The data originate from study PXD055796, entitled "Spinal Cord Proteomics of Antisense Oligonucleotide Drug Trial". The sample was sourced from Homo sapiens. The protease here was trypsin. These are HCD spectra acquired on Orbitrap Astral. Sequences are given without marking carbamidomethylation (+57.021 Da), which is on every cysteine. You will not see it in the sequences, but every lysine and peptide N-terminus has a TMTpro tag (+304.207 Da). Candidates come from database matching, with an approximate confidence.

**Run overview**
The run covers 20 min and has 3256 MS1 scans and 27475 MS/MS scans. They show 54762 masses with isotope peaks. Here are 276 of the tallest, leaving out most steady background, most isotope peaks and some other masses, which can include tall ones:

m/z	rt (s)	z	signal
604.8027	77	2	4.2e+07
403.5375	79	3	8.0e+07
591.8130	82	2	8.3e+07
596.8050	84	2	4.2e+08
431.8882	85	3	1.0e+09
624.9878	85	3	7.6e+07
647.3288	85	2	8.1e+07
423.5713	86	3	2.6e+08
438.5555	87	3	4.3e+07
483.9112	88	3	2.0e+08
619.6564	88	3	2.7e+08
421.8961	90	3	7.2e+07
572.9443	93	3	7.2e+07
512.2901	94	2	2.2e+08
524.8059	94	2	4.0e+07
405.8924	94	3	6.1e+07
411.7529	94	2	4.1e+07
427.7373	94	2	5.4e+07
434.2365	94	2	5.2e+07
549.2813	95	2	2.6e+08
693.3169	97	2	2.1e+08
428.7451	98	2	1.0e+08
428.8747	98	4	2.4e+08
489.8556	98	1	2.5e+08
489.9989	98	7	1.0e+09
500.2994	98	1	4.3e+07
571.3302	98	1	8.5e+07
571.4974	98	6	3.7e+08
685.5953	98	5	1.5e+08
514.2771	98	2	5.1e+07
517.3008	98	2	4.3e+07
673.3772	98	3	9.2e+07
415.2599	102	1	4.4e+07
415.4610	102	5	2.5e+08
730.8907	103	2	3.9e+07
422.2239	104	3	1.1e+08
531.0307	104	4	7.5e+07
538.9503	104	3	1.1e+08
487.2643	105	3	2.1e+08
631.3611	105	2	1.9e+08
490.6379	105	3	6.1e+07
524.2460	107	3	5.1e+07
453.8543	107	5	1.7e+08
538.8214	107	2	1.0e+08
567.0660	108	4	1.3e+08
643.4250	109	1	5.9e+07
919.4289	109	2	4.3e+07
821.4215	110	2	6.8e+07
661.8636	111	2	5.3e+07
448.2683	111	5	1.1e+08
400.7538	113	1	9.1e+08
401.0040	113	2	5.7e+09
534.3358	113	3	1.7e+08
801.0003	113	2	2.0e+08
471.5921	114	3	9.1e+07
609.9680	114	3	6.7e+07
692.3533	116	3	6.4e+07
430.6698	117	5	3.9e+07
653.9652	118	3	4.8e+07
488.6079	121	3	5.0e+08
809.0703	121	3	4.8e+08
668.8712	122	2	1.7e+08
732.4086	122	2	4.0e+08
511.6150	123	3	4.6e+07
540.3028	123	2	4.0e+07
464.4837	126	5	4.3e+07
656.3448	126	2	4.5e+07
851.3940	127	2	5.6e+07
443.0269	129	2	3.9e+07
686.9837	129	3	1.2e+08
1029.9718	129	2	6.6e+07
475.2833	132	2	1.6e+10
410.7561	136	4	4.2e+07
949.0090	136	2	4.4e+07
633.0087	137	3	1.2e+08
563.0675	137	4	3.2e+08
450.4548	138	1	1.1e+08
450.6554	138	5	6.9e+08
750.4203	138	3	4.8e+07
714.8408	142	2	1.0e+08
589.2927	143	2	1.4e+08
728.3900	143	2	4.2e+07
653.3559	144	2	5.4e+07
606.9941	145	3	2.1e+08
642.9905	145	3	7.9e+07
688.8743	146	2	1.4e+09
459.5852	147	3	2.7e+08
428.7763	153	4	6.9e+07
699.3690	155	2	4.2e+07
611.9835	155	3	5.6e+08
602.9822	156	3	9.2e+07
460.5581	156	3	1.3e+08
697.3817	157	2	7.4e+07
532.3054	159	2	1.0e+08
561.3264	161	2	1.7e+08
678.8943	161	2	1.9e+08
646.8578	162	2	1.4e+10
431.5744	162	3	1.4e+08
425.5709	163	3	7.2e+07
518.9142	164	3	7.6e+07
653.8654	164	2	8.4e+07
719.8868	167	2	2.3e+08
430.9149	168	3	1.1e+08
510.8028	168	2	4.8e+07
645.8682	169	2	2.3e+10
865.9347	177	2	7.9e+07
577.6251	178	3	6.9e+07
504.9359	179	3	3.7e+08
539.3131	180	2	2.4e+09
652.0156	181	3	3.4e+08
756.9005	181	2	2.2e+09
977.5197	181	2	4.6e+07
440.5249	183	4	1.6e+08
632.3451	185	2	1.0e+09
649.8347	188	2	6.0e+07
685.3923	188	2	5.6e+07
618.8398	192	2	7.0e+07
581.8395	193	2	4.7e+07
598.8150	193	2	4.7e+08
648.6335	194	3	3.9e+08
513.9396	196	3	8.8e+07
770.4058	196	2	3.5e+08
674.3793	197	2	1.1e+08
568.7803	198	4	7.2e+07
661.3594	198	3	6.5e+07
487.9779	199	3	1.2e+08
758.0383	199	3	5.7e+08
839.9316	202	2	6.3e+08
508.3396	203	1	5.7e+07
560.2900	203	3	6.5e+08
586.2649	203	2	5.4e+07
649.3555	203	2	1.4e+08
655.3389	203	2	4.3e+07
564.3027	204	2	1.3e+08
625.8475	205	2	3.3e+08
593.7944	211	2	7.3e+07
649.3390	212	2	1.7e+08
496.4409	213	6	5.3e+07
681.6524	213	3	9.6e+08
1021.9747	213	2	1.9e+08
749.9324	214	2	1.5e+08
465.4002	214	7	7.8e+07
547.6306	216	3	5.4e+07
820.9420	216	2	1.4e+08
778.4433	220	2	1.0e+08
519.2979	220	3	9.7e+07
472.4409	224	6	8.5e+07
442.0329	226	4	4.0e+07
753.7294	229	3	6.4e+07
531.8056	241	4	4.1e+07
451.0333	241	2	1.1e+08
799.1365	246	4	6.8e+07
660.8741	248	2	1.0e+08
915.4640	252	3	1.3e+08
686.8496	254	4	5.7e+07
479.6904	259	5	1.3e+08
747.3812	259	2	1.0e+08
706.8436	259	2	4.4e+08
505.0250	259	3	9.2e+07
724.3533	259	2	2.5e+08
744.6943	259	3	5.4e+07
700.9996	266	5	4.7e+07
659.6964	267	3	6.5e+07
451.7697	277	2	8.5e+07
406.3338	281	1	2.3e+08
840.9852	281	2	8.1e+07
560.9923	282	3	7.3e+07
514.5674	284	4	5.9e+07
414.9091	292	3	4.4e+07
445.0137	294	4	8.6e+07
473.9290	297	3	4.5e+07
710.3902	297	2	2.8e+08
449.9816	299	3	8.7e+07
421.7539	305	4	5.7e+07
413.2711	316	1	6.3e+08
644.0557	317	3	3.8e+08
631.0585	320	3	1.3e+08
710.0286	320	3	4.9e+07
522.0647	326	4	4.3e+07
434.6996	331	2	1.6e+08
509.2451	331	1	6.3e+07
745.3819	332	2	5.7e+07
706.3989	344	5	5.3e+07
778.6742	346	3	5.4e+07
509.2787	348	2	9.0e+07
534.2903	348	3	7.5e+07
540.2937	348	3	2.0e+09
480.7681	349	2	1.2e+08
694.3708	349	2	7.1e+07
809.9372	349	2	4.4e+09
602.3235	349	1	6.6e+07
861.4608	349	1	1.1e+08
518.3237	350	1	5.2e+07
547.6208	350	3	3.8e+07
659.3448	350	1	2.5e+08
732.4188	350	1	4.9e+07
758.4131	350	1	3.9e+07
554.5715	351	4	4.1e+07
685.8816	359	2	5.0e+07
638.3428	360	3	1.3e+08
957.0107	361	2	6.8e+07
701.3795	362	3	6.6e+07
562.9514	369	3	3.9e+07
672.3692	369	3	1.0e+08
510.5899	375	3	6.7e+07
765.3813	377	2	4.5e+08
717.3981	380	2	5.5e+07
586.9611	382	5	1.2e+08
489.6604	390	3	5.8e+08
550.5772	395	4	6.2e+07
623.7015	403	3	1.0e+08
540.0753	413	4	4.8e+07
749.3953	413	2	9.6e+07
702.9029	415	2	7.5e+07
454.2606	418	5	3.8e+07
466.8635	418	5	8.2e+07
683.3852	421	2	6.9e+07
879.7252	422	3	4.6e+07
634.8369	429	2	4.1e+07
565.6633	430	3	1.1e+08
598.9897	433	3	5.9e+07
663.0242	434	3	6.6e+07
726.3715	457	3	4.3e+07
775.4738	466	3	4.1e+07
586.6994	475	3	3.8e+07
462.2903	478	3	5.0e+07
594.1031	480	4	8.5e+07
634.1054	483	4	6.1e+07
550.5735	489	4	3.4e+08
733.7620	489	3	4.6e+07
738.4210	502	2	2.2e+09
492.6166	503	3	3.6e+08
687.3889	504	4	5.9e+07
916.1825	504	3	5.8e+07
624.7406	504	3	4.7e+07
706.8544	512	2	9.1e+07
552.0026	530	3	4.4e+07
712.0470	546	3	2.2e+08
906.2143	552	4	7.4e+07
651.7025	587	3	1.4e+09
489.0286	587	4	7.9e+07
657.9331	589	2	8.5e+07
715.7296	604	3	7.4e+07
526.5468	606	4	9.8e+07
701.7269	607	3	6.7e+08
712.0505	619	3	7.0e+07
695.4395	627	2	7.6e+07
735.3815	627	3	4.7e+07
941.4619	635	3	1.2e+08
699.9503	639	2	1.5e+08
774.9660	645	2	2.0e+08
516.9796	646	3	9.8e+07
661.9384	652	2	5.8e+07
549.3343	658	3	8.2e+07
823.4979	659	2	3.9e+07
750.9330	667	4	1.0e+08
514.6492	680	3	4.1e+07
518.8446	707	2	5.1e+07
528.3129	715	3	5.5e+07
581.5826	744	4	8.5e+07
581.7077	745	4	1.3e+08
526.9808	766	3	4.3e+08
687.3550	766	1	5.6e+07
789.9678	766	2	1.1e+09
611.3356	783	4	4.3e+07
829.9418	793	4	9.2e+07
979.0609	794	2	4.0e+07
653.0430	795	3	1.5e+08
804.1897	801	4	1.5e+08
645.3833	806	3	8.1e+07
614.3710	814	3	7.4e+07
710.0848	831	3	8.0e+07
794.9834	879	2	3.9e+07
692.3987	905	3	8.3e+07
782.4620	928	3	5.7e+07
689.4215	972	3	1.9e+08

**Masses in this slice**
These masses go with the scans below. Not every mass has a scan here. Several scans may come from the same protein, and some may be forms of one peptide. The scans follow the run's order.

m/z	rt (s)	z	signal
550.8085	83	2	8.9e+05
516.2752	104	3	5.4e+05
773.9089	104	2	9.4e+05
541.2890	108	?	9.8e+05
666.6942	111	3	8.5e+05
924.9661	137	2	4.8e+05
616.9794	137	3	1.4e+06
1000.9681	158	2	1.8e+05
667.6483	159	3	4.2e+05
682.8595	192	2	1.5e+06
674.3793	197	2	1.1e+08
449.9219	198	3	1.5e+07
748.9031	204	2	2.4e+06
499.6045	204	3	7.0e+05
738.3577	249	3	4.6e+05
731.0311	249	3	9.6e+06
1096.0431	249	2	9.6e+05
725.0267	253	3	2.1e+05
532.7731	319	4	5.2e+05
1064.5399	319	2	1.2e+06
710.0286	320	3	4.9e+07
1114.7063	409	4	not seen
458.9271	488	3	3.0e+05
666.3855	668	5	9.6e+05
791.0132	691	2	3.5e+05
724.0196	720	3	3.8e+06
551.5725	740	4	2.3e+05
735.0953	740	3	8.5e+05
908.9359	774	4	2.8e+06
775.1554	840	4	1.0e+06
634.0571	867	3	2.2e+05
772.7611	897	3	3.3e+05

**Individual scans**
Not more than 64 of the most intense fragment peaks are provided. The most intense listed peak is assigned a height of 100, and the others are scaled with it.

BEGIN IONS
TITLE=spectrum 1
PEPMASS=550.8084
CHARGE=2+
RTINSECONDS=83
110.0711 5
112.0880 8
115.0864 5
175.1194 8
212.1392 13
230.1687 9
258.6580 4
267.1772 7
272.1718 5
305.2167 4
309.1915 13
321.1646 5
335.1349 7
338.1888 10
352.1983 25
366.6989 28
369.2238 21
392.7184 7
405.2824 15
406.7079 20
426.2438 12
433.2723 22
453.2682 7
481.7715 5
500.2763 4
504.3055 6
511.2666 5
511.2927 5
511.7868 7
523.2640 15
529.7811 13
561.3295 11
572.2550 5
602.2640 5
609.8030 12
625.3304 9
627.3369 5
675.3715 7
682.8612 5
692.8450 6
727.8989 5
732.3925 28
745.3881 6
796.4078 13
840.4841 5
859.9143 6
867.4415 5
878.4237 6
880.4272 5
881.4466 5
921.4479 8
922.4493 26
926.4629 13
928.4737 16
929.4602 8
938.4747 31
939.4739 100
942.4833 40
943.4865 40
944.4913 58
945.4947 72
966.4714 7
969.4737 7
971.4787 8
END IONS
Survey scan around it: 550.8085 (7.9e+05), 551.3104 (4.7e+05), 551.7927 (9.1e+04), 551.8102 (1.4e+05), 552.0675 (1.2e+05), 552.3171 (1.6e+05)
Ranked matches:
#1 QQNGPPR 99%
From: PDZ and LIM domain protein 5 (PDLIM5, Q96HC4)
Assignments:
| m/z | ion |
|---|---|
| 732.3925 | b4 |
| 352.1983 | y3-NH3 |
| 433.2723 | b1 |
| 369.2238 | y3 |
| 405.2824 | a1 |
| 523.2640 | y5-NH3 |
| 426.2438 | y4 |
| 561.3295 | b2 |
| 112.0880 | R-NH3 immonium |
| 175.1194 | y1 |
| 675.3715 | b3 |
| 272.1718 | y2 |

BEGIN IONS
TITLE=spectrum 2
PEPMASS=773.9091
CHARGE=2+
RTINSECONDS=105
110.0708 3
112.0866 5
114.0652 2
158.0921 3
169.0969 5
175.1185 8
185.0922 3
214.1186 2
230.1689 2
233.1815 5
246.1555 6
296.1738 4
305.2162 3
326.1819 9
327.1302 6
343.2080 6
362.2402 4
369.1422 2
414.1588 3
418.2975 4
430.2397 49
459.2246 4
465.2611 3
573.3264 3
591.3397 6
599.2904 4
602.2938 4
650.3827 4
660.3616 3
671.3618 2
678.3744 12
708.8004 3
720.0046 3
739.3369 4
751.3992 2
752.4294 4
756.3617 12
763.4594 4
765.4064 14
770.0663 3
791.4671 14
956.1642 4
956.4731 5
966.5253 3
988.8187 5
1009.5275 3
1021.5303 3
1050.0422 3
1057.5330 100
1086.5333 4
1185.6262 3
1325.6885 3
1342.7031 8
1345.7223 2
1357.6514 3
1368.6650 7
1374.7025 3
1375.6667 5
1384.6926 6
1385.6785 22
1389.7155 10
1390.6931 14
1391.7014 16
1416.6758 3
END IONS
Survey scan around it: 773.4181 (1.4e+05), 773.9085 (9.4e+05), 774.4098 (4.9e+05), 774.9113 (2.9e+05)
Ranked matches:
#1 GTQSIPNDSPAR 99%
From: Coordinator of PRMT5 and differentiation stimulator (COPRS, Q9NQ92)
Assignments:
| m/z | ion |
|---|---|
| 430.2397 | y4 |
| 756.3617 | y7 |
| 678.3744 | b4 |
| 326.1819 | y3-NH3 |
| 175.1185 | y1 |
| 591.3397 | b3 |
| 327.1302 | internal-PND |
| 343.2080 | y3 |
| 246.1555 | y2 |
| 112.0866 | R-NH3 immonium |
| 956.4731 | y9 |
| 739.3369 | y7-NH3 |
| 305.2162 | cleaved tag |
| 414.1588 | internal-PNDS |
| 158.0921 | y1-NH3 |
| 660.3616 | b4-H2O |
| 573.3264 | b3-H2O |

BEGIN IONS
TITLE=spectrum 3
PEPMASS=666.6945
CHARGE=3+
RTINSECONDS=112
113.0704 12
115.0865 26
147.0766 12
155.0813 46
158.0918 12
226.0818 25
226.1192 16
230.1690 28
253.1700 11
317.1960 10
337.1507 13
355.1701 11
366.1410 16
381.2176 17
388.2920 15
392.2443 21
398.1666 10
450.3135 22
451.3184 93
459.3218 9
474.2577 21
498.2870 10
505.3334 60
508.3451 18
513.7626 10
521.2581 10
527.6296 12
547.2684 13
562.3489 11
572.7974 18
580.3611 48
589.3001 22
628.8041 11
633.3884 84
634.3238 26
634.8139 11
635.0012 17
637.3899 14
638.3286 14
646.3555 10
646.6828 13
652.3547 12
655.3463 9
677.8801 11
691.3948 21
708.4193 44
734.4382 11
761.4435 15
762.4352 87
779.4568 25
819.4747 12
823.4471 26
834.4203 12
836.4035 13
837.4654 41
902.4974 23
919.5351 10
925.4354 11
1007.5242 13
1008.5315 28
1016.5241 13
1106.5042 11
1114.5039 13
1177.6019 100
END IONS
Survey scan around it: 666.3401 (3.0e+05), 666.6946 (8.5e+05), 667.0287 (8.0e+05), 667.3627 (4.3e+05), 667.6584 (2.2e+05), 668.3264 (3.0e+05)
Ranked matches:
#1 SLQER[+0.9840]NQEQEK 85%
From: Eukaryotic translation initiation factor 3 subunit C-like protein (EIF3CL, B5ME19) (or a close relative)
Assignments:
| m/z | ion |
|---|---|
| 451.3184 | y1 |
| 762.4352 | b4 |
| 633.3884 | b3 |
| 505.3334 | b2 |
| 580.3611 | y2 |
| 708.4193 | y3 |
| 837.4654 | y4 |
| 902.4974 | b5-NH3 |
| 392.2443 | b1 |
| 691.3948 | y3-NH3 |
| 474.2577 | y5-H2O++ |
| 572.7974 | b7-NH3++ |
| 1016.5241 | b6-NH3 |
| 734.4382 | a4 |
| 562.3489 | y2-H2O |

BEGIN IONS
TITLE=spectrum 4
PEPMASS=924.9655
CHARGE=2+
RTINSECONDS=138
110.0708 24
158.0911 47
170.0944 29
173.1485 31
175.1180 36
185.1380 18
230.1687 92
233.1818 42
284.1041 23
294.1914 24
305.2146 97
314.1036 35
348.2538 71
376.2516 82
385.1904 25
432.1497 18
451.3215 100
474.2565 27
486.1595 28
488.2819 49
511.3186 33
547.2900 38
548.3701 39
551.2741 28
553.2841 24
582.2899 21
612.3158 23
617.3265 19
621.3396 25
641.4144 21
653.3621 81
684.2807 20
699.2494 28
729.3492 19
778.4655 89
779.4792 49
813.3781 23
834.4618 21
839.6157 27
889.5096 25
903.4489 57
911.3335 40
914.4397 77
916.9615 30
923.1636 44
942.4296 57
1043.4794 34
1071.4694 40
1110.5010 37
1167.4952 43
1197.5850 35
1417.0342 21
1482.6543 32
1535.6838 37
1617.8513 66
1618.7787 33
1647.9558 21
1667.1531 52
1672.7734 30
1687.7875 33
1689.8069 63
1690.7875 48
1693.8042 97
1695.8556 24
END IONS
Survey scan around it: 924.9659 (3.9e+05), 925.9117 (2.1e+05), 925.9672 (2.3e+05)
Ranked matches:
#1 AYNCEEPTEK 99%
From: Peroxiredoxin-6 (PRDX6, P30041)
Assignments:
| m/z | ion |
|---|---|
| 451.3215 | y1 |
| 305.2146 | cleaved tag |
| 778.4655 | y4 |
| 376.2516 | b1 |
| 653.3621 | b3 |
| 914.4397 | a5 |
| 348.2538 | a1 |
| 942.4296 | b5 |
| 1071.4694 | b6 |
| 1043.4794 | a6 |
| 511.3186 | a2 |
| 889.5096 | y5-H2O |
| 813.3781 | b4 |

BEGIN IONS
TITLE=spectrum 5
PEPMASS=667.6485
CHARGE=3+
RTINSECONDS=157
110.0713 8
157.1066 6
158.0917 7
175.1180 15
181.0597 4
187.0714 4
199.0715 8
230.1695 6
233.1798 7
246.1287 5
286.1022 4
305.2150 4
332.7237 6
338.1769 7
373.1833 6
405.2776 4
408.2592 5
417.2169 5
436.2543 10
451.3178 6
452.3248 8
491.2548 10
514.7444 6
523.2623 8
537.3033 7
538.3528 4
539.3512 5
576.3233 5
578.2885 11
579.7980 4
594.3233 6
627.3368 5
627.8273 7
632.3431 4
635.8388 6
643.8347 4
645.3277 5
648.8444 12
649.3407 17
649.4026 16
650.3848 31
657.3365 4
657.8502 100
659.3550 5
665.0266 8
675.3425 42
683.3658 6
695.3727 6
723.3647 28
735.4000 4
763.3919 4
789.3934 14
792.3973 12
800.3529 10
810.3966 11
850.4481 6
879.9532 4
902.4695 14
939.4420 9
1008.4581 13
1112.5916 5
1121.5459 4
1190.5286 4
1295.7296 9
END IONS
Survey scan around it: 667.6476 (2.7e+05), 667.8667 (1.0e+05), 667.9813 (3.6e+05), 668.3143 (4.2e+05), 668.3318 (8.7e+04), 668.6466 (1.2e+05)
Ranked matches:
#1 MTGESECLNPSTQSR 99%
From: STE20-like serine/threonine-protein kinase (SLK, Q9H2G2)
Assignments:
| m/z | ion |
|---|---|
| 675.3425 | y6 |
| 723.3647 | b4 |
| 175.1180 | y1 |
| 789.3934 | y7 |
| 902.4695 | y8 |
| 792.3973 | b5-H2O |
| 810.3966 | b5 |
| 578.2885 | y5 |
| 491.2548 | y4 |
| 436.2543 | b1 |
| 939.4420 | b6 |
| 338.1769 | y6++ |
| 537.3033 | b2 |
| 158.0917 | y1-NH3 |
| 373.1833 | y3-NH3 |
| 157.1066 | y1-H2O |
| 695.3727 | a4 |
| 594.3233 | b3 |
| 246.1287 | y4++ |
| 408.2592 | a1 |
| 657.3365 | y6-H2O |
| 305.2150 | cleaved tag |

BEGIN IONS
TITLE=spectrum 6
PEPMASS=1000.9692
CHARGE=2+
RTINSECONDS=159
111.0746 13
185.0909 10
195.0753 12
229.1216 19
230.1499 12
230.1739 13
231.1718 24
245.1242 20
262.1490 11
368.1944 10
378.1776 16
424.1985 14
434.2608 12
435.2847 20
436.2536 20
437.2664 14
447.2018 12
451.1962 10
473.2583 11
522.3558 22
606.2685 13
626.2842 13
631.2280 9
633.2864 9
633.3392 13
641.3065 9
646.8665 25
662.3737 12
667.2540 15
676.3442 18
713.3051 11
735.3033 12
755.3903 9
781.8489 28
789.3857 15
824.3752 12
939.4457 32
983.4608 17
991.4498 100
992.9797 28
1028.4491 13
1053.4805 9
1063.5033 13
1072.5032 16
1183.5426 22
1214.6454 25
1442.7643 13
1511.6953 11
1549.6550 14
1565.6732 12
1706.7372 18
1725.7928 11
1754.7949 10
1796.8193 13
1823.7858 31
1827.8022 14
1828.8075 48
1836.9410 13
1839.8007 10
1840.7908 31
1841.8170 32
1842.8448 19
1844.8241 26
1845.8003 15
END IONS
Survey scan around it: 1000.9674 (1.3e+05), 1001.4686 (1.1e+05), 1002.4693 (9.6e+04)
The same neutral mass as scan 5, at another charge and at about the same time. Recurring here: that scan's b1, b6 and y7.
Ranked matches:
#1 MTGESECLNPSTQSR 90%
From: STE20-like serine/threonine-protein kinase (SLK, Q9H2G2)
Assignments:
| m/z | ion |
|---|---|
| 939.4457 | b6 |
| 436.2536 | b1 |
| 245.1242 | y2-NH3 |
| 789.3857 | y7 |
| 1565.6732 | y14 |
| 262.1490 | y2 |

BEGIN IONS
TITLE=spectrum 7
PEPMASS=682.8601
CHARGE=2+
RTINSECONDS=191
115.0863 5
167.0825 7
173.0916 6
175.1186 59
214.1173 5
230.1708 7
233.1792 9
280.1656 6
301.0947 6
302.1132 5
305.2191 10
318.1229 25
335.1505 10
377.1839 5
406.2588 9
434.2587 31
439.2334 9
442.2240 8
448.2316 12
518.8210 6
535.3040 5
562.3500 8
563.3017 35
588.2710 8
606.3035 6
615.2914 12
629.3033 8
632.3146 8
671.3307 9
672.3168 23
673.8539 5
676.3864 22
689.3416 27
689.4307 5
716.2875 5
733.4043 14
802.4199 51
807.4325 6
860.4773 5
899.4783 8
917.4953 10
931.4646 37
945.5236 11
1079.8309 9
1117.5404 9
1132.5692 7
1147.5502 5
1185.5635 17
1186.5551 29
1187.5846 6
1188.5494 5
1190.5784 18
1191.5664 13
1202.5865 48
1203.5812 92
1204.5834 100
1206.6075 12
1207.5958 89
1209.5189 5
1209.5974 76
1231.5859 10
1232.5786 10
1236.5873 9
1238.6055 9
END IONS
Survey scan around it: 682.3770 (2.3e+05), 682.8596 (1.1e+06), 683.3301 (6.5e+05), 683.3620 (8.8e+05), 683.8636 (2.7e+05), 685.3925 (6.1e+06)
Ranked matches:
#1 EEIGPSICR 99%
From: Actin-related protein 3 (ACTR3, P61158)
Assignments:
| m/z | ion |
|---|---|
| 175.1186 | y1 |
| 802.4199 | y7 |
| 931.4646 | y8 |
| 563.3017 | b2 |
| 434.2587 | b1 |
| 689.3416 | y6 |
| 318.1229 | y2-NH3 |
| 672.3168 | y6-NH3 |
| 676.3864 | b3 |
| 733.4043 | b4 |
| 615.2914 | y5-NH3 |
| 448.2316 | y3 |
| 917.4953 | b6 |
| 335.1505 | y2 |
| 406.2588 | a1 |
| 671.3307 | y6-H2O |
| 899.4783 | b6-H2O |
| 632.3146 | y5 |
| 535.3040 | a2 |
| 673.8539 | p-H2O++ |

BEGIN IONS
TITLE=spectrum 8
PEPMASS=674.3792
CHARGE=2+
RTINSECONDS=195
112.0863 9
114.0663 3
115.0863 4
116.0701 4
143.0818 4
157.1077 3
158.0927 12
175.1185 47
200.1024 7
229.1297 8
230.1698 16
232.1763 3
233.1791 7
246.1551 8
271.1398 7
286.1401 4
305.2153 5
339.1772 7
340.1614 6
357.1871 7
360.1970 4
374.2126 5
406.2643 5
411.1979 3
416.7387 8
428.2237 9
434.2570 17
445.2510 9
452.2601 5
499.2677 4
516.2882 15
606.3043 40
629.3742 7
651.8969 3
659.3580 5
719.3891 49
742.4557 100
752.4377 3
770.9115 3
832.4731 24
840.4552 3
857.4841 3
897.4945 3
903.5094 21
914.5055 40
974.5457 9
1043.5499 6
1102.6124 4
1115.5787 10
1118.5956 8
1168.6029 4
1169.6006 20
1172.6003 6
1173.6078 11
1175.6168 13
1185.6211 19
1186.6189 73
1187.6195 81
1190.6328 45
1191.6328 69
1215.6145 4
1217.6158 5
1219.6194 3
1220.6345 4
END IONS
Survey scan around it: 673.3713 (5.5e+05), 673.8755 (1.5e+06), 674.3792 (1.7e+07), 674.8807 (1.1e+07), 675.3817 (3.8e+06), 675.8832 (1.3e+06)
Ranked matches:
#1 EGDLIAAQAR 99%
From: Prelamin-A/C (LMNA, P02545)
Assignments:
| m/z | ion |
|---|---|
| 742.4557 | y7 |
| 719.3891 | b4 |
| 175.1185 | y1 |
| 914.5055 | y9 |
| 606.3043 | b3 |
| 832.4731 | b5 |
| 903.5094 | b6 |
| 434.2570 | b1 |
| 516.2882 | y5 |
| 158.0927 | y1-NH3 |
| 112.0863 | R-NH3 immonium |
| 445.2510 | y4 |
| 428.2237 | y4-NH3 |
| 974.5457 | b7 |
| 229.1297 | y2-NH3 |
| 246.1551 | y2 |
| 629.3742 | y6 |
| 357.1871 | y3-NH3 |
| 200.1024 | internal-AQ |
| 271.1398 | internal-AAQ |
| 374.2126 | y3 |
| 305.2153 | cleaved tag |
| 406.2643 | a1 |
| 115.0863 | internal-AA-CO |
| 286.1401 | internal-GDL |
| 1102.6124 | b8 |
| 143.0818 | internal-AA |
| 157.1077 | y1-H2O |
| 857.4841 | y8 |
| 840.4552 | y8-NH3 |

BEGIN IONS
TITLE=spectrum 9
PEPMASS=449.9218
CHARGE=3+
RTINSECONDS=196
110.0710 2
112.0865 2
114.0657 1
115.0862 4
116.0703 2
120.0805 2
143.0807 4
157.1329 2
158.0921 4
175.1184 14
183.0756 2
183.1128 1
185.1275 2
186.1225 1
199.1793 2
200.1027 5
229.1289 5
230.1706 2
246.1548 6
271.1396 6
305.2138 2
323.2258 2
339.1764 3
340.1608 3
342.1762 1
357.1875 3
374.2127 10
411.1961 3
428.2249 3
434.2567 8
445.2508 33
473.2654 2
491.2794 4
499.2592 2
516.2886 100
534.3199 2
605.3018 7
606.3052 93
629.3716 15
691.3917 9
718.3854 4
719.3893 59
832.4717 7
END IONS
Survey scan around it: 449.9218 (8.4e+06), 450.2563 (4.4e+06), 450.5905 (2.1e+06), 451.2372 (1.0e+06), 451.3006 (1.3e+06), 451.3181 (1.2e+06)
The same neutral mass as scan 8, in a different charge state and at about the same time. Recurring here: that scan's b4, b5, y1, y2, y3, y4, y5 and y6.
Ranked matches:
#1 EGDLIAAQAR 99%
From: Prelamin-A/C (LMNA, P02545)
Assignments:
| m/z | ion |
|---|---|
| 516.2886 | y5 |
| 606.3052 | b3 |
| 719.3893 | b4 |
| 445.2508 | y4 |
| 629.3716 | y6 |
| 175.1184 | y1 |
| 374.2127 | y3 |
| 691.3917 | a4 |
| 434.2567 | b1 |
| 832.4717 | b5 |
| 271.1396 | internal-AAQ |
| 246.1548 | y2 |
| 200.1027 | internal-AQ |
| 229.1289 | y2-NH3 |
| 158.0921 | y1-NH3 |
| 491.2794 | b2 |
| 143.0807 | internal-AA |
| 115.0862 | internal-AA-CO |
| 357.1875 | y3-NH3 |
| 428.2249 | y4-NH3 |
| 499.2592 | y5-NH3 |
| 157.1329 | internal-IA-CO |
| 112.0865 | R-NH3 immonium |
| 473.2654 | b2-H2O |
| 305.2138 | cleaved tag |
| 185.1275 | internal-IA |
| 342.1762 | internal-AAQA |

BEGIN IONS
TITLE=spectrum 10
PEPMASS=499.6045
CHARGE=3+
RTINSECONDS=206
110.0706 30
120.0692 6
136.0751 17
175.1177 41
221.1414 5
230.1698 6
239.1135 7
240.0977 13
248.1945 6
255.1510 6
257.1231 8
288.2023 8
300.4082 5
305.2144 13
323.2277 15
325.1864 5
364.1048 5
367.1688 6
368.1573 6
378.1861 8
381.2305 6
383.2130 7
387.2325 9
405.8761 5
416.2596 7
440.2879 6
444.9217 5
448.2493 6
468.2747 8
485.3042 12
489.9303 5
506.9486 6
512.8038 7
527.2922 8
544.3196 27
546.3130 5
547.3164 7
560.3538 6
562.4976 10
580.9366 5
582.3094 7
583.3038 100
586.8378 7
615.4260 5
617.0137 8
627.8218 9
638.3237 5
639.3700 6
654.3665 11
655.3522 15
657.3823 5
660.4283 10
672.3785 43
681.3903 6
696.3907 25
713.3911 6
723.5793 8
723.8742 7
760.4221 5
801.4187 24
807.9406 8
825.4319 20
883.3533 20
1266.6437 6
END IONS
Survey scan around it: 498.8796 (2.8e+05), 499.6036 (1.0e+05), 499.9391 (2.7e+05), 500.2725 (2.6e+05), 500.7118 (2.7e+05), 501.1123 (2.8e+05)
Ranked matches:
#1 YDIEQQQIR 99%
From: Lambda-crystallin homolog (CRYL1, Q9Y2S2)
Assignments:
| m/z | ion |
|---|---|
| 583.3038 | b2 |
| 672.3785 | y5 |
| 175.1177 | y1 |
| 544.3196 | y4 |
| 696.3907 | b3 |
| 801.4187 | y6 |
| 825.4319 | b4 |
| 136.0751 | Y immonium |
| 655.3522 | y5-NH3 |
| 305.2144 | cleaved tag |
| 257.1231 | internal-QQ |
| 468.2747 | b1 |
| 288.2023 | y2 |
| 527.2922 | y4-NH3 |
| 416.2596 | y3 |
| 440.2879 | a1 |

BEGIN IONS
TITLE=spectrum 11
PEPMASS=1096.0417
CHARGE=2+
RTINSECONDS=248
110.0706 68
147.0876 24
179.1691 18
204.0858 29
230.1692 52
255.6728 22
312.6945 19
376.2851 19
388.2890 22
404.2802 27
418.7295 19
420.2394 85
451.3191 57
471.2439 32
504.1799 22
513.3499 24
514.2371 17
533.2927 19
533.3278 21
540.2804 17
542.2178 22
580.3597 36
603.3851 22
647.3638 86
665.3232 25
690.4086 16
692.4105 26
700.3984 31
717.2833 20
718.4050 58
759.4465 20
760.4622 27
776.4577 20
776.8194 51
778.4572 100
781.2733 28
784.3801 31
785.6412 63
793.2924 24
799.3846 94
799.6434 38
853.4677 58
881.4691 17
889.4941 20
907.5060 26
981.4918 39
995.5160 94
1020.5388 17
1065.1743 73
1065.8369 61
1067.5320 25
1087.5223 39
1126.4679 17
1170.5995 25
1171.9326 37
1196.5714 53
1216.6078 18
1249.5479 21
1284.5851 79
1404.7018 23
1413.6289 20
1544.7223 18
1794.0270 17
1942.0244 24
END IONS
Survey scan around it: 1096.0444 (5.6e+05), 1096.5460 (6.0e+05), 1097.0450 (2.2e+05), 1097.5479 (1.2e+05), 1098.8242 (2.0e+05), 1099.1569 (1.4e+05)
Compared with scan 4, the neutral mass is about 342.15 Da heavier. Recurring here: scan 4's y1 and y4. Moved by the same mass: scan 4's b1 to 718.4050 (b4 here), b3 to 995.5160 (b6 here), b5 to 1284.5851 (b8 here), b6 to 1413.6289 (b9 here).
Ranked matches:
#1 DINAYNCEEPTEK 99%
From: Peroxiredoxin-6 (PRDX6, P30041)
Assignments:
| m/z | ion |
|---|---|
| 778.4572 | y4 |
| 995.5160 | b6 |
| 647.3638 | b3 |
| 420.2394 | b1 |
| 1284.5851 | b8 |
| 853.4677 | a5 |
| 718.4050 | b4 |
| 451.3191 | y1 |
| 1196.5714 | y7 |
| 1087.5223 | p-NH3++ |
| 580.3597 | y2 |
| 700.3984 | b4-H2O |
| 760.4622 | y4-H2O |
| 907.5060 | y5 |
| 533.3278 | b2 |
| 889.4941 | y5-H2O |
| 1413.6289 | b9 |
| 1544.7223 | y10 |
| 881.4691 | b5 |
| 690.4086 | a4 |

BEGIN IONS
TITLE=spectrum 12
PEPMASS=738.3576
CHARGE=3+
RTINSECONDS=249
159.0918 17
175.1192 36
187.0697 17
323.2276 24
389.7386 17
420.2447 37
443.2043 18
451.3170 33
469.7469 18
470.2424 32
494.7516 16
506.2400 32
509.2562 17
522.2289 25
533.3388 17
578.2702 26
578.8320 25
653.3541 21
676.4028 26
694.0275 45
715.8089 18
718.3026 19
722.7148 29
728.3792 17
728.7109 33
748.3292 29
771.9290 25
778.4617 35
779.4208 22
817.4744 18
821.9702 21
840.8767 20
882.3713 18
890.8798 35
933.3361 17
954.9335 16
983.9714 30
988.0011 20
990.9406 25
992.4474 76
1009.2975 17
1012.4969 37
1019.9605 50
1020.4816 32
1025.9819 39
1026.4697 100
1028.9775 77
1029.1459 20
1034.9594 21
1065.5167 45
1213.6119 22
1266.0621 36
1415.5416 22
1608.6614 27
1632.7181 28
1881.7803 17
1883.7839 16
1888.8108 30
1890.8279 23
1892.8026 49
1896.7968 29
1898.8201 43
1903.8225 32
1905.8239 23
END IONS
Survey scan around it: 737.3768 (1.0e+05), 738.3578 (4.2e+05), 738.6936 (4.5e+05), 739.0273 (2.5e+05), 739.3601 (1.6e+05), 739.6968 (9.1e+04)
Ranked matches:
#1 DINAYNCEEPTEK plus a sodium ion in place of a proton (+21.982 Da), site not determined 25%
From: Peroxiredoxin-6 (PRDX6, P30041), if the peptide is right
Assignments:
| m/z | ion |
|---|---|
| 420.2447 | b1 |
| 778.4617 | y4 |
| 451.3170 | y1 |
| 748.3292 | y9++ |
| 840.8767 | y11++ |
| 389.7386 | y4++ |

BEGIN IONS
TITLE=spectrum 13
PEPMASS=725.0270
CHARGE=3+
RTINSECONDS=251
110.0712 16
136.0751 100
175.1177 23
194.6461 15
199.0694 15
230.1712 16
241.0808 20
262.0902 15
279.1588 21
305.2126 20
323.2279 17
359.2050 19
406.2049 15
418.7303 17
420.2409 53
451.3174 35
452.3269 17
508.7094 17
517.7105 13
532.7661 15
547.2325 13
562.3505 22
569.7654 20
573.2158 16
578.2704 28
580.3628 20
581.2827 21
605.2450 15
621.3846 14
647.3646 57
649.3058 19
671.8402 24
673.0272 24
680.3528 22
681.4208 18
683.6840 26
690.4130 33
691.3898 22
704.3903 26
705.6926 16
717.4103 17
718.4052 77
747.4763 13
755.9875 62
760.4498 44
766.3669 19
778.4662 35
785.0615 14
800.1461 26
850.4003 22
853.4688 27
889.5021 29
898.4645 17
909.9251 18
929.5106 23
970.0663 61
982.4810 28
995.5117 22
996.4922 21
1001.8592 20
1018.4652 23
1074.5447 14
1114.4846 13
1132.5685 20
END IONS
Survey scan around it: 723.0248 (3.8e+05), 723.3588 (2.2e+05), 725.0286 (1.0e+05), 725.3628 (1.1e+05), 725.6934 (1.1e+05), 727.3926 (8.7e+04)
Ranked matches: no reliable match

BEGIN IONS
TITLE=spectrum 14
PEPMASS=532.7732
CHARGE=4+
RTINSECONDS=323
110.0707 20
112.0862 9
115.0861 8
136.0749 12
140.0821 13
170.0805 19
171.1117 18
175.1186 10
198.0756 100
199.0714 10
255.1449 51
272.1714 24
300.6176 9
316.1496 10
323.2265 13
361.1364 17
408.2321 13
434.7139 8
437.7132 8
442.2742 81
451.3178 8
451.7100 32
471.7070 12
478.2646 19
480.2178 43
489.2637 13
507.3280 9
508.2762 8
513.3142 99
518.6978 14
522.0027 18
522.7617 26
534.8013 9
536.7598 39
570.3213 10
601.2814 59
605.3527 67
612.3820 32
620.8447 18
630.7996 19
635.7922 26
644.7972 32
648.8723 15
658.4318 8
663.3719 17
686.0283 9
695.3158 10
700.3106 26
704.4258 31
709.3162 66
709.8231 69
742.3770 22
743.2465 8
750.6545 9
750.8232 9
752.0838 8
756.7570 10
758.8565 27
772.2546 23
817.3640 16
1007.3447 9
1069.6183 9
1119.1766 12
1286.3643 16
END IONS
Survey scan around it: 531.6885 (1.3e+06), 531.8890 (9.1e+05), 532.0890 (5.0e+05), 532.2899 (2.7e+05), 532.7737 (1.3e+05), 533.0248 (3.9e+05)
Ranked matches:
#1 GQDHCGIESEVVAGIPR 99%
From: Cathepsin B (CTSB, P07858)
Assignments:
| m/z | ion |
|---|---|
| 513.3142 | y5 |
| 442.2742 | y4 |
| 709.8231 | b10++ M+1 |
| 709.3162 | b10++ |
| 601.2814 | b8++ |
| 255.1449 | y2-NH3 |
| 480.2178 | b6++ |
| 536.7598 | b7++ |
| 451.7100 | b5++ |
| 644.7972 | b9++ |
| 612.3820 | y6 |
| 758.8565 | b11++ |
| 635.7922 | b9-H2O++ |
| 700.3106 | b10-H2O++ |
| 272.1714 | y2 |
| 742.3770 | b4 |
| 110.0707 | H immonium |
| 171.1117 | internal-GI |
| 471.7070 | b6-NH3++ |
| 175.1186 | y1 |
| 316.1496 | internal-SEV |
| 112.0862 | R-NH3 immonium |

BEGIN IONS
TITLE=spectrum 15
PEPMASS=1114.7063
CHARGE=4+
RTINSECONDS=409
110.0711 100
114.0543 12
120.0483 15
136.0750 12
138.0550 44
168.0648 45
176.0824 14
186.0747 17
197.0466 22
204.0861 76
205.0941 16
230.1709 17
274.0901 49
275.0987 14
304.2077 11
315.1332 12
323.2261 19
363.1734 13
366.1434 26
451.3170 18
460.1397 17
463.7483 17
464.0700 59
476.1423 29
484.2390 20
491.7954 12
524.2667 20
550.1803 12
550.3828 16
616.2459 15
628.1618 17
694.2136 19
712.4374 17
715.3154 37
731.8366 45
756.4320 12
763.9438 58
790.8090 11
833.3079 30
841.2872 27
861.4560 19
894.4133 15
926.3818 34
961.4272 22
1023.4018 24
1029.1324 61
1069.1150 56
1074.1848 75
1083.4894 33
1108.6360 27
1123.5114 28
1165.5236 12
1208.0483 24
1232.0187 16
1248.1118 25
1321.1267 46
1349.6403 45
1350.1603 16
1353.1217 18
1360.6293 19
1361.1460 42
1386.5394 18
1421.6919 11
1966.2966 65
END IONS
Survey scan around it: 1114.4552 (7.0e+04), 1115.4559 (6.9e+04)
Ranked matches: not identified

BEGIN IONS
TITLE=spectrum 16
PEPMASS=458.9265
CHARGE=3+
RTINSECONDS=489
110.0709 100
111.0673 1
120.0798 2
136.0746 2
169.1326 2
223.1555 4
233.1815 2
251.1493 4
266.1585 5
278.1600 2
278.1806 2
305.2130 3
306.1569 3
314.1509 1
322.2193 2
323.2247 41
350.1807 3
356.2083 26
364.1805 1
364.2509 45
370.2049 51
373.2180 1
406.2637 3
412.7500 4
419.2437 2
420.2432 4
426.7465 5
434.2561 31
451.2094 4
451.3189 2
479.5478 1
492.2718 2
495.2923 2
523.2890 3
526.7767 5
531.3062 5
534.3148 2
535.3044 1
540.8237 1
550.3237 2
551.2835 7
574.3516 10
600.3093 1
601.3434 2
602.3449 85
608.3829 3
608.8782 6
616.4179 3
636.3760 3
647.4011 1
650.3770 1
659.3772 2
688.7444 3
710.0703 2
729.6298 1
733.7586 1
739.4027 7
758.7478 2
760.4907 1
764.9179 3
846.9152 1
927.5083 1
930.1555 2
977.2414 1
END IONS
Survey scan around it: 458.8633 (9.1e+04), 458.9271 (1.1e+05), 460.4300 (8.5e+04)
Ranked matches:
#1 M[+15.9949]ALHAGLWR 40%
From: Voltage-dependent calcium channel gamma-7 subunit (CACNG7, P62955), if the peptide is right
Assignments:
| m/z | ion |
|---|---|
| 110.0709 | H immonium |
| 602.3449 | y5 |
| 370.2049 | y6++ |
| 739.4027 | y6 |
| 426.7465 | y7++ |
| 266.1585 | y4++ |
| 531.3062 | y4 |
| 223.1555 | internal-LH-CO |
| 251.1493 | internal-LH |
| 636.3760 | b3 |
| 523.2890 | b2 |
| 608.3829 | a3 |
| 305.2130 | cleaved tag |
| 495.2923 | a2 |

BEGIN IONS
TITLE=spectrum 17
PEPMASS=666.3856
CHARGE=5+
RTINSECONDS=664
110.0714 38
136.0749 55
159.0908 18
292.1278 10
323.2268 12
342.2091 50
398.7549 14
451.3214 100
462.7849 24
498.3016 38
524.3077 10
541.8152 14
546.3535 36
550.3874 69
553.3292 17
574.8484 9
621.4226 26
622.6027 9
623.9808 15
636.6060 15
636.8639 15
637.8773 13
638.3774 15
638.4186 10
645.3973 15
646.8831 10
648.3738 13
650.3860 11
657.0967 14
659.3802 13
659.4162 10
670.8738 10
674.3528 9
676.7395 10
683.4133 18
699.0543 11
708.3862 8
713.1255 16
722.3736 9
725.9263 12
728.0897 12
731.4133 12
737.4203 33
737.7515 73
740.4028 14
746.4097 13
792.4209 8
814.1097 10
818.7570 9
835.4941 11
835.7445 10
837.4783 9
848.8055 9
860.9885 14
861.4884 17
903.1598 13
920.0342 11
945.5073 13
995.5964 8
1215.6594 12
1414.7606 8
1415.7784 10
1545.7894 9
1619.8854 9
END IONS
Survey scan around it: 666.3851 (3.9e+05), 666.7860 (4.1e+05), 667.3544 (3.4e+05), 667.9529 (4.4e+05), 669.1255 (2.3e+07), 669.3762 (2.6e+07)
Ranked matches:
#1 LQHIQAPLSWELVRPHIYGYAVK with an M+1 precursor 99%
From: Thiol S-methyltransferase TMT1A (TMT1A, Q9H8H3)
Assignments:
| m/z | ion |
|---|---|
| 451.3214 | y1 |
| 737.7515 | b16+++ M+1 |
| 550.3874 | y2 |
| 136.0749 | Y immonium |
| 342.2091 | b3++ |
| 498.3016 | b6++ |
| 110.0714 | H immonium |
| 546.3535 | b2 |
| 737.4203 | b16+++ |
| 621.4226 | y3 |
| 462.7849 | b5++ |
| 159.0908 | W immonium |
| 683.4133 | b3 |
| 861.4884 | b12++ M+1 |
| 638.3774 | b9-NH3++ |
| 398.7549 | b4++ |
| 860.9885 | b12++ |
| 659.3802 | b14+++ |
| 637.8773 | b9-H2O++ |
| 731.4133 | b10-NH3++ |
| 292.1278 | internal-GYA |
| 646.8831 | b9++ |
| 995.5964 | b6 |

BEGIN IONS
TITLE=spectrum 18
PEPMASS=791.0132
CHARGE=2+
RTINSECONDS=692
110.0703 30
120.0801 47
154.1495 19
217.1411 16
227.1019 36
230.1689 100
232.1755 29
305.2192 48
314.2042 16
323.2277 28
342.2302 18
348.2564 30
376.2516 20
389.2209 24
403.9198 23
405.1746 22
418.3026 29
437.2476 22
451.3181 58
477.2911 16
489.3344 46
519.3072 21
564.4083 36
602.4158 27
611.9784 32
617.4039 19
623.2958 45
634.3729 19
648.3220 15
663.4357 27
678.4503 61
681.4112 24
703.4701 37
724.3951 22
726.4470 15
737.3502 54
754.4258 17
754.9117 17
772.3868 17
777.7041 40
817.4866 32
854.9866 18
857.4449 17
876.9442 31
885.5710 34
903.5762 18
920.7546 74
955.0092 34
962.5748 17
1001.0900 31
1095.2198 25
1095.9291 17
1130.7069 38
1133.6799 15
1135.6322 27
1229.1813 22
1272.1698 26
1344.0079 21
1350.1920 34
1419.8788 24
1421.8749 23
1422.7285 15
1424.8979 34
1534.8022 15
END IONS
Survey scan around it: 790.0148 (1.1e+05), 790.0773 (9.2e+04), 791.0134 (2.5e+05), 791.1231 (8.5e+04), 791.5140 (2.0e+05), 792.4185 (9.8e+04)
Ranked matches:
#1 ALLTSLNLK 99%
From: Complement C5 (C5, P01031)
Assignments:
| m/z | ion |
|---|---|
| 678.4503 | y3 |
| 451.3181 | y1 |
| 489.3344 | b2 |
| 1130.7069 | b8 |
| 703.4701 | b4 |
| 564.4083 | y2 |
| 885.5710 | b6-H2O |
| 348.2564 | a1 |
| 602.4158 | b3 |
| 376.2516 | b1 |
| 903.5762 | b6 |
| 962.5748 | y6-NH3 |

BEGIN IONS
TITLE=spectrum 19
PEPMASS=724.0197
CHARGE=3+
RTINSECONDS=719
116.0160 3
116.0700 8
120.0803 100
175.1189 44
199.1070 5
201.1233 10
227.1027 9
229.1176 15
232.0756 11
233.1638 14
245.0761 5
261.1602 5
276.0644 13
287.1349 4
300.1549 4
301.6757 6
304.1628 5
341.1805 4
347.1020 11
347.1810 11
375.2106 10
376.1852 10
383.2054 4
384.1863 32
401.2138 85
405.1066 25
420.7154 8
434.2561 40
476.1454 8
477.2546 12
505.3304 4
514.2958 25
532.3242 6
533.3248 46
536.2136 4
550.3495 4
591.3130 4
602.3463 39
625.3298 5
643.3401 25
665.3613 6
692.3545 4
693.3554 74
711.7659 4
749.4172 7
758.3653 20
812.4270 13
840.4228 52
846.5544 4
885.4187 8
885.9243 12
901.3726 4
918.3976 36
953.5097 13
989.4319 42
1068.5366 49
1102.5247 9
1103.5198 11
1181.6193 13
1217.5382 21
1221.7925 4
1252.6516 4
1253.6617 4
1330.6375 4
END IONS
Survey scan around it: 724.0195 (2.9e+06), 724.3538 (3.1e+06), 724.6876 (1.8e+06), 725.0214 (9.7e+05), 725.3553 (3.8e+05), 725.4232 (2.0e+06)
Ranked matches:
#1 EVCFIDIACDEIPER 99%
From: Cytoplasmic phosphatidylinositol transfer protein 1 (PITPNC1, Q9UKF7)
Assignments:
| m/z | ion |
|---|---|
| 120.0803 | F immonium |
| 401.2138 | y3 |
| 693.3554 | b3 |
| 840.4228 | b4 |
| 1068.5366 | b6 |
| 533.3248 | b2 |
| 175.1189 | y1 |
| 989.4319 | y8 |
| 434.2561 | b1 |
| 918.3976 | y7 |
| 384.1863 | y3-NH3 |
| 405.1066 | internal-CDE |
| 643.3401 | y5 |
| 514.2958 | y4 |
| 1217.5382 | y10 |
| 758.3653 | y6 |
| 229.1176 | internal-ID |
| 233.1638 | internal-FI-CO |
| 953.5097 | b5 |
| 812.4270 | a4 |
| 276.0644 | internal-CD |
| 1181.6193 | b7 |
| 232.0756 | internal-AC |
| 1103.5198 | y9 M+1 |
| 347.1020 | internal-ACD |
| 201.1233 | internal-ID-CO |
| 376.1852 | internal-FID |
| 227.1027 | internal-PE |
| 1102.5247 | y9 |
| 476.1454 | internal-ACDE |
| 665.3613 | a3 |
| 625.3298 | y5-H2O |
| 245.0761 | internal-DE |
| 199.1070 | internal-PE-CO |
| 261.1602 | internal-FI |
| 304.1628 | y2 |
| 536.2136 | internal-CFID |
| 1253.6617 | b8 M+1 |
| 287.1349 | y2-NH3 |
| 901.3726 | y7-NH3 |
| 1330.6375 | y11 |
| 1252.6516 | b8 |
| 383.2054 | y3-H2O |
| 505.3304 | a2 |
| 300.1549 | internal-DIA |

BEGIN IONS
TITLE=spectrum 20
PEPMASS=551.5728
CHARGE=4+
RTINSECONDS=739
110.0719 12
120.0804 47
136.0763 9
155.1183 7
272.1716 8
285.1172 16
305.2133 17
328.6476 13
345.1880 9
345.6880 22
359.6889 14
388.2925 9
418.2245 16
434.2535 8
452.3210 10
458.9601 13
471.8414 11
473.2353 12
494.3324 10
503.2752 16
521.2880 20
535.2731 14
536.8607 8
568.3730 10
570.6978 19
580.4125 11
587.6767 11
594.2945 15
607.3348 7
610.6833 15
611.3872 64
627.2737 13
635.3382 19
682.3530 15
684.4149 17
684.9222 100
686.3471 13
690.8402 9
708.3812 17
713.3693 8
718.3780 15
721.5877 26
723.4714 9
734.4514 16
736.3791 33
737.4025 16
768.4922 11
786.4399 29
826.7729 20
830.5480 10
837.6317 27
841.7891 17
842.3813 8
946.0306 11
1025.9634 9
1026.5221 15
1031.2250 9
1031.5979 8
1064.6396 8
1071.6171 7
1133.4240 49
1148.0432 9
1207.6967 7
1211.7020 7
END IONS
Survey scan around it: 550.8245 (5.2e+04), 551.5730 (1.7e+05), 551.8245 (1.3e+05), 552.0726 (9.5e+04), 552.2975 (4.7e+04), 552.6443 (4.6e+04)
Ranked matches:
#1 ESNTVFSFLGLKPR 99%
From: SH3 domain-binding glutamic acid-rich-like protein 2 (SH3BGRL2, Q9UJC5)
Assignments:
| m/z | ion |
|---|---|
| 684.9222 | y9++ |
| 611.3872 | y8++ |
| 120.0804 | F immonium |
| 736.3791 | b4 |
| 521.2880 | b2 |
| 635.3382 | b3 |
| 708.3812 | a4 |
| 305.2133 | cleaved tag |
| 503.2752 | b2-H2O |
| 734.4514 | y10++ |
| 718.3780 | b4-H2O |
| 494.3324 | y6++ |
| 272.1716 | y2 |
| 434.2535 | b1 |
| 607.3348 | a3 |

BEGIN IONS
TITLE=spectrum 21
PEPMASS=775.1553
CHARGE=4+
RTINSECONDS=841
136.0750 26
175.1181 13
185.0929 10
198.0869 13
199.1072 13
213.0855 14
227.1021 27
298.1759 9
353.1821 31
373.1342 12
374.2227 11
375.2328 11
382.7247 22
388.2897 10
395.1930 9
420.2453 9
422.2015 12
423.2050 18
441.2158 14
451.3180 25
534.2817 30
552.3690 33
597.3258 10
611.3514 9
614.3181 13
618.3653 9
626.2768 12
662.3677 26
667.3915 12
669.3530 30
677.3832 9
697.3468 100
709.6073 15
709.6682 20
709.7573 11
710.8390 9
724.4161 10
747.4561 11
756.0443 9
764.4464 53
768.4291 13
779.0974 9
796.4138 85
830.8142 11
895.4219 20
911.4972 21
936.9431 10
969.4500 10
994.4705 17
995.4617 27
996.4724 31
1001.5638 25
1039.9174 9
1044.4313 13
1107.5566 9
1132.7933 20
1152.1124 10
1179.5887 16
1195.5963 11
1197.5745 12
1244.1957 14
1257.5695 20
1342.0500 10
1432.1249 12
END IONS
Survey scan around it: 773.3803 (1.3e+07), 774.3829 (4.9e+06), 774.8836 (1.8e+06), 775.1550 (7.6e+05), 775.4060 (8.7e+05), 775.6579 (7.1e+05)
Ranked matches:
#1 DNYVPEVSALDQEIIEVDPDTK 90%
From: Small ribosomal subunit protein eS17 (RPS17, P08708)
Assignments:
| m/z | ion |
|---|---|
| 697.3468 | b3 |
| 796.4138 | b4 |
| 764.4464 | y4 |
| 552.3690 | y2 |
| 669.3530 | a3 |
| 534.2817 | b2 |
| 136.0750 | Y immonium |
| 451.3180 | y1 |
| 382.7247 | y4++ |
| 667.3915 | y3 |
| 373.1342 | internal-DQE |
| 597.3258 | internal-PEVSAL |
| 420.2453 | b1 |

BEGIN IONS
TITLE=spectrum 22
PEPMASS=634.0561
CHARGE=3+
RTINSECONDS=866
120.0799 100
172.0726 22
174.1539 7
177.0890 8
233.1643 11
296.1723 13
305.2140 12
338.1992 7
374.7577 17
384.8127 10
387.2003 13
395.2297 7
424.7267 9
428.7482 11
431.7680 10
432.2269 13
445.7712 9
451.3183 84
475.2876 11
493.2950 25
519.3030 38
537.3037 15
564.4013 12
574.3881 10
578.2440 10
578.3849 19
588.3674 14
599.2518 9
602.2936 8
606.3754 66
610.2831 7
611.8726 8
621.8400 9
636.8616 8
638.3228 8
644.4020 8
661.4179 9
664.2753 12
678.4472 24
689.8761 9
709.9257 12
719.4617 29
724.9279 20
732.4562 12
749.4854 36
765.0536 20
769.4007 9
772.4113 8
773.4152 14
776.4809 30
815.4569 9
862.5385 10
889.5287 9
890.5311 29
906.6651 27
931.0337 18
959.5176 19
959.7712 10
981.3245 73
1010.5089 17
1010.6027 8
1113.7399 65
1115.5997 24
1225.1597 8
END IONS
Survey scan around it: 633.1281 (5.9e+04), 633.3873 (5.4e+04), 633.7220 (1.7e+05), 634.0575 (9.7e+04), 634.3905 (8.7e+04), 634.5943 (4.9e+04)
Ranked matches:
#1 STIIGNFIANLK with an M+1 precursor 99%
From: Probable arginine--tRNA ligase, mitochondrial (RARS2, Q5T160)
Assignments:
| m/z | ion |
|---|---|
| 120.0799 | F immonium |
| 451.3183 | y1 |
| 606.3754 | b3 |
| 749.4854 | y4 |
| 776.4809 | b5 |
| 719.4617 | b4 |
| 890.5311 | b6 |
| 493.2950 | b2 |
| 678.4472 | y3 |
| 172.0726 | internal-GN |
| 578.3849 | a3 |
| 588.3674 | b3-H2O |
| 432.2269 | internal-IGNF |
| 564.4013 | y2 |
| 305.2140 | cleaved tag |
| 732.4562 | y4-NH3 |
| 475.2876 | b2-H2O |
| 661.4179 | y3-NH3 |

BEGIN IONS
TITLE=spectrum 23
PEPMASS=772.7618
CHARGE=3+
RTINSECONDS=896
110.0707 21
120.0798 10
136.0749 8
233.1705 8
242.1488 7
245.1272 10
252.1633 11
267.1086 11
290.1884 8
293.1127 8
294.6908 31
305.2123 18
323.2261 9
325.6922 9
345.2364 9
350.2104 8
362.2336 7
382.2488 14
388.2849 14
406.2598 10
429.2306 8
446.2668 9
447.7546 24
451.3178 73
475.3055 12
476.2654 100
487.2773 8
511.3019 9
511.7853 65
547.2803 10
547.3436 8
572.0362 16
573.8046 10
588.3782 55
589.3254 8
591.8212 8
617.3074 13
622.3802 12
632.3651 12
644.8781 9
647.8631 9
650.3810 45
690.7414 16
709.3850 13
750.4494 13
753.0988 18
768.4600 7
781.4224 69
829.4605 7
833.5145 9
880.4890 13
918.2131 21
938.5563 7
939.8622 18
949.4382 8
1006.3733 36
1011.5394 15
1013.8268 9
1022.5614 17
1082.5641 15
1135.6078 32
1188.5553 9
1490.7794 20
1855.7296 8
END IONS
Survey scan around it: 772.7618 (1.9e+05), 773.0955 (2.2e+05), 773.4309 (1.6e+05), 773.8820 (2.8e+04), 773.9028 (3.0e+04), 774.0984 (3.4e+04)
Ranked matches:
#1 TPFMLGALVAMYEHK 99%
From: Glucose-6-phosphate isomerase (GPI, P06744)
Assignments:
| m/z | ion |
|---|---|
| 451.3178 | y1 |
| 781.4224 | b4 |
| 588.3782 | y2 |
| 650.3810 | b3 |
| 294.6908 | y2++ |
| 110.0707 | H immonium |
| 305.2123 | cleaved tag |
| 1022.5614 | b7 |
| 1011.5394 | y5 |
| 1082.5641 | y6 |
| 880.4890 | y4 |
| 617.3074 | internal-PFMLGA |
| 622.3802 | a3 |
| 632.3651 | b3-H2O |
| 120.0798 | F immonium |
| 406.2598 | b1 |
| 647.8631 | y8++ |
| 350.2104 | y3-H2O++ |
| 136.0749 | Y immonium |
| 242.1488 | internal-LGA |

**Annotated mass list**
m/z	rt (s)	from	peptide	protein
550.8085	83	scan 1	QQNGPPR	PDLIM5
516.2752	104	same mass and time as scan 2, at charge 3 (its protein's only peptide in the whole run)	GTQSIPNDSPAR	COPRS (rests on one peptide)
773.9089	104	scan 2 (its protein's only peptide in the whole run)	GTQSIPNDSPAR	COPRS (rests on one peptide)
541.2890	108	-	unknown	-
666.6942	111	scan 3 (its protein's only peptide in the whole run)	SLQER[+0.9840]NQEQEK	EIF3CL (or a close relative) (rests on one peptide)
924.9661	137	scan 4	AYNCEEPTEK	PRDX6
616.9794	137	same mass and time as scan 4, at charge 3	AYNCEEPTEK	PRDX6
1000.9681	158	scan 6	MTGESECLNPSTQSR	SLK
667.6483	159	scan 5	MTGESECLNPSTQSR	SLK
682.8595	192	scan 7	EEIGPSICR	ACTR3
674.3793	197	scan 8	EGDLIAAQAR	LMNA
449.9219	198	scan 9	EGDLIAAQAR	LMNA
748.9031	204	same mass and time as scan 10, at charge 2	YDIEQQQIR	CRYL1
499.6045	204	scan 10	YDIEQQQIR	CRYL1
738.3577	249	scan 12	DINAYNCEEPTEK with a sodium ion in place of a proton (+21.982 Da) (unlocalised) (only a guess)	PRDX6, if the peptide is right
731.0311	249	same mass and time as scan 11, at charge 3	DINAYNCEEPTEK	PRDX6
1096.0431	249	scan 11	DINAYNCEEPTEK	PRDX6
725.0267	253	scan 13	unknown	-
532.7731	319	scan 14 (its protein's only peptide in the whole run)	GQDHCGIESEVVAGIPR	CTSB (rests on one peptide)
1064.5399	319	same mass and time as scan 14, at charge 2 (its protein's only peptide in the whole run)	GQDHCGIESEVVAGIPR	CTSB (rests on one peptide)
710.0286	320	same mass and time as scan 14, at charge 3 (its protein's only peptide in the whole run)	GQDHCGIESEVVAGIPR	CTSB (rests on one peptide)
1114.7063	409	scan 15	unknown	-
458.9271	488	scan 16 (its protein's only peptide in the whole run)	M[+15.9949]ALHAGLWR (only a guess)	CACNG7, if the peptide is right (rests on one peptide)
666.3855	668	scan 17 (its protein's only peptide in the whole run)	LQHIQAPLSWELVRPHIYGYAVK with an M+1 precursor	TMT1A (rests on one peptide)
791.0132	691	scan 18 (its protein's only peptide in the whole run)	ALLTSLNLK	C5 (rests on one peptide)
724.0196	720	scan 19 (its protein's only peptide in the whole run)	EVCFIDIACDEIPER	PITPNC1 (rests on one peptide)
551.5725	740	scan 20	ESNTVFSFLGLKPR	SH3BGRL2
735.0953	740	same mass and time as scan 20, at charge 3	ESNTVFSFLGLKPR	SH3BGRL2
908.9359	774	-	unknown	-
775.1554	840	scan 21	DNYVPEVSALDQEIIEVDPDTK	RPS17
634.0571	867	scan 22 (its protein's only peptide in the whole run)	STIIGNFIANLK with an M+1 precursor	RARS2 (rests on one peptide)
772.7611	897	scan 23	TPFMLGALVAMYEHK	GPI

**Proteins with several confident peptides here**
- Scans 4 and 11: 2 peptides of Peroxiredoxin-6 (PRDX6, P30041). These scans cover residues 85-97 of its 224 residues. Scan 12 may belong here too.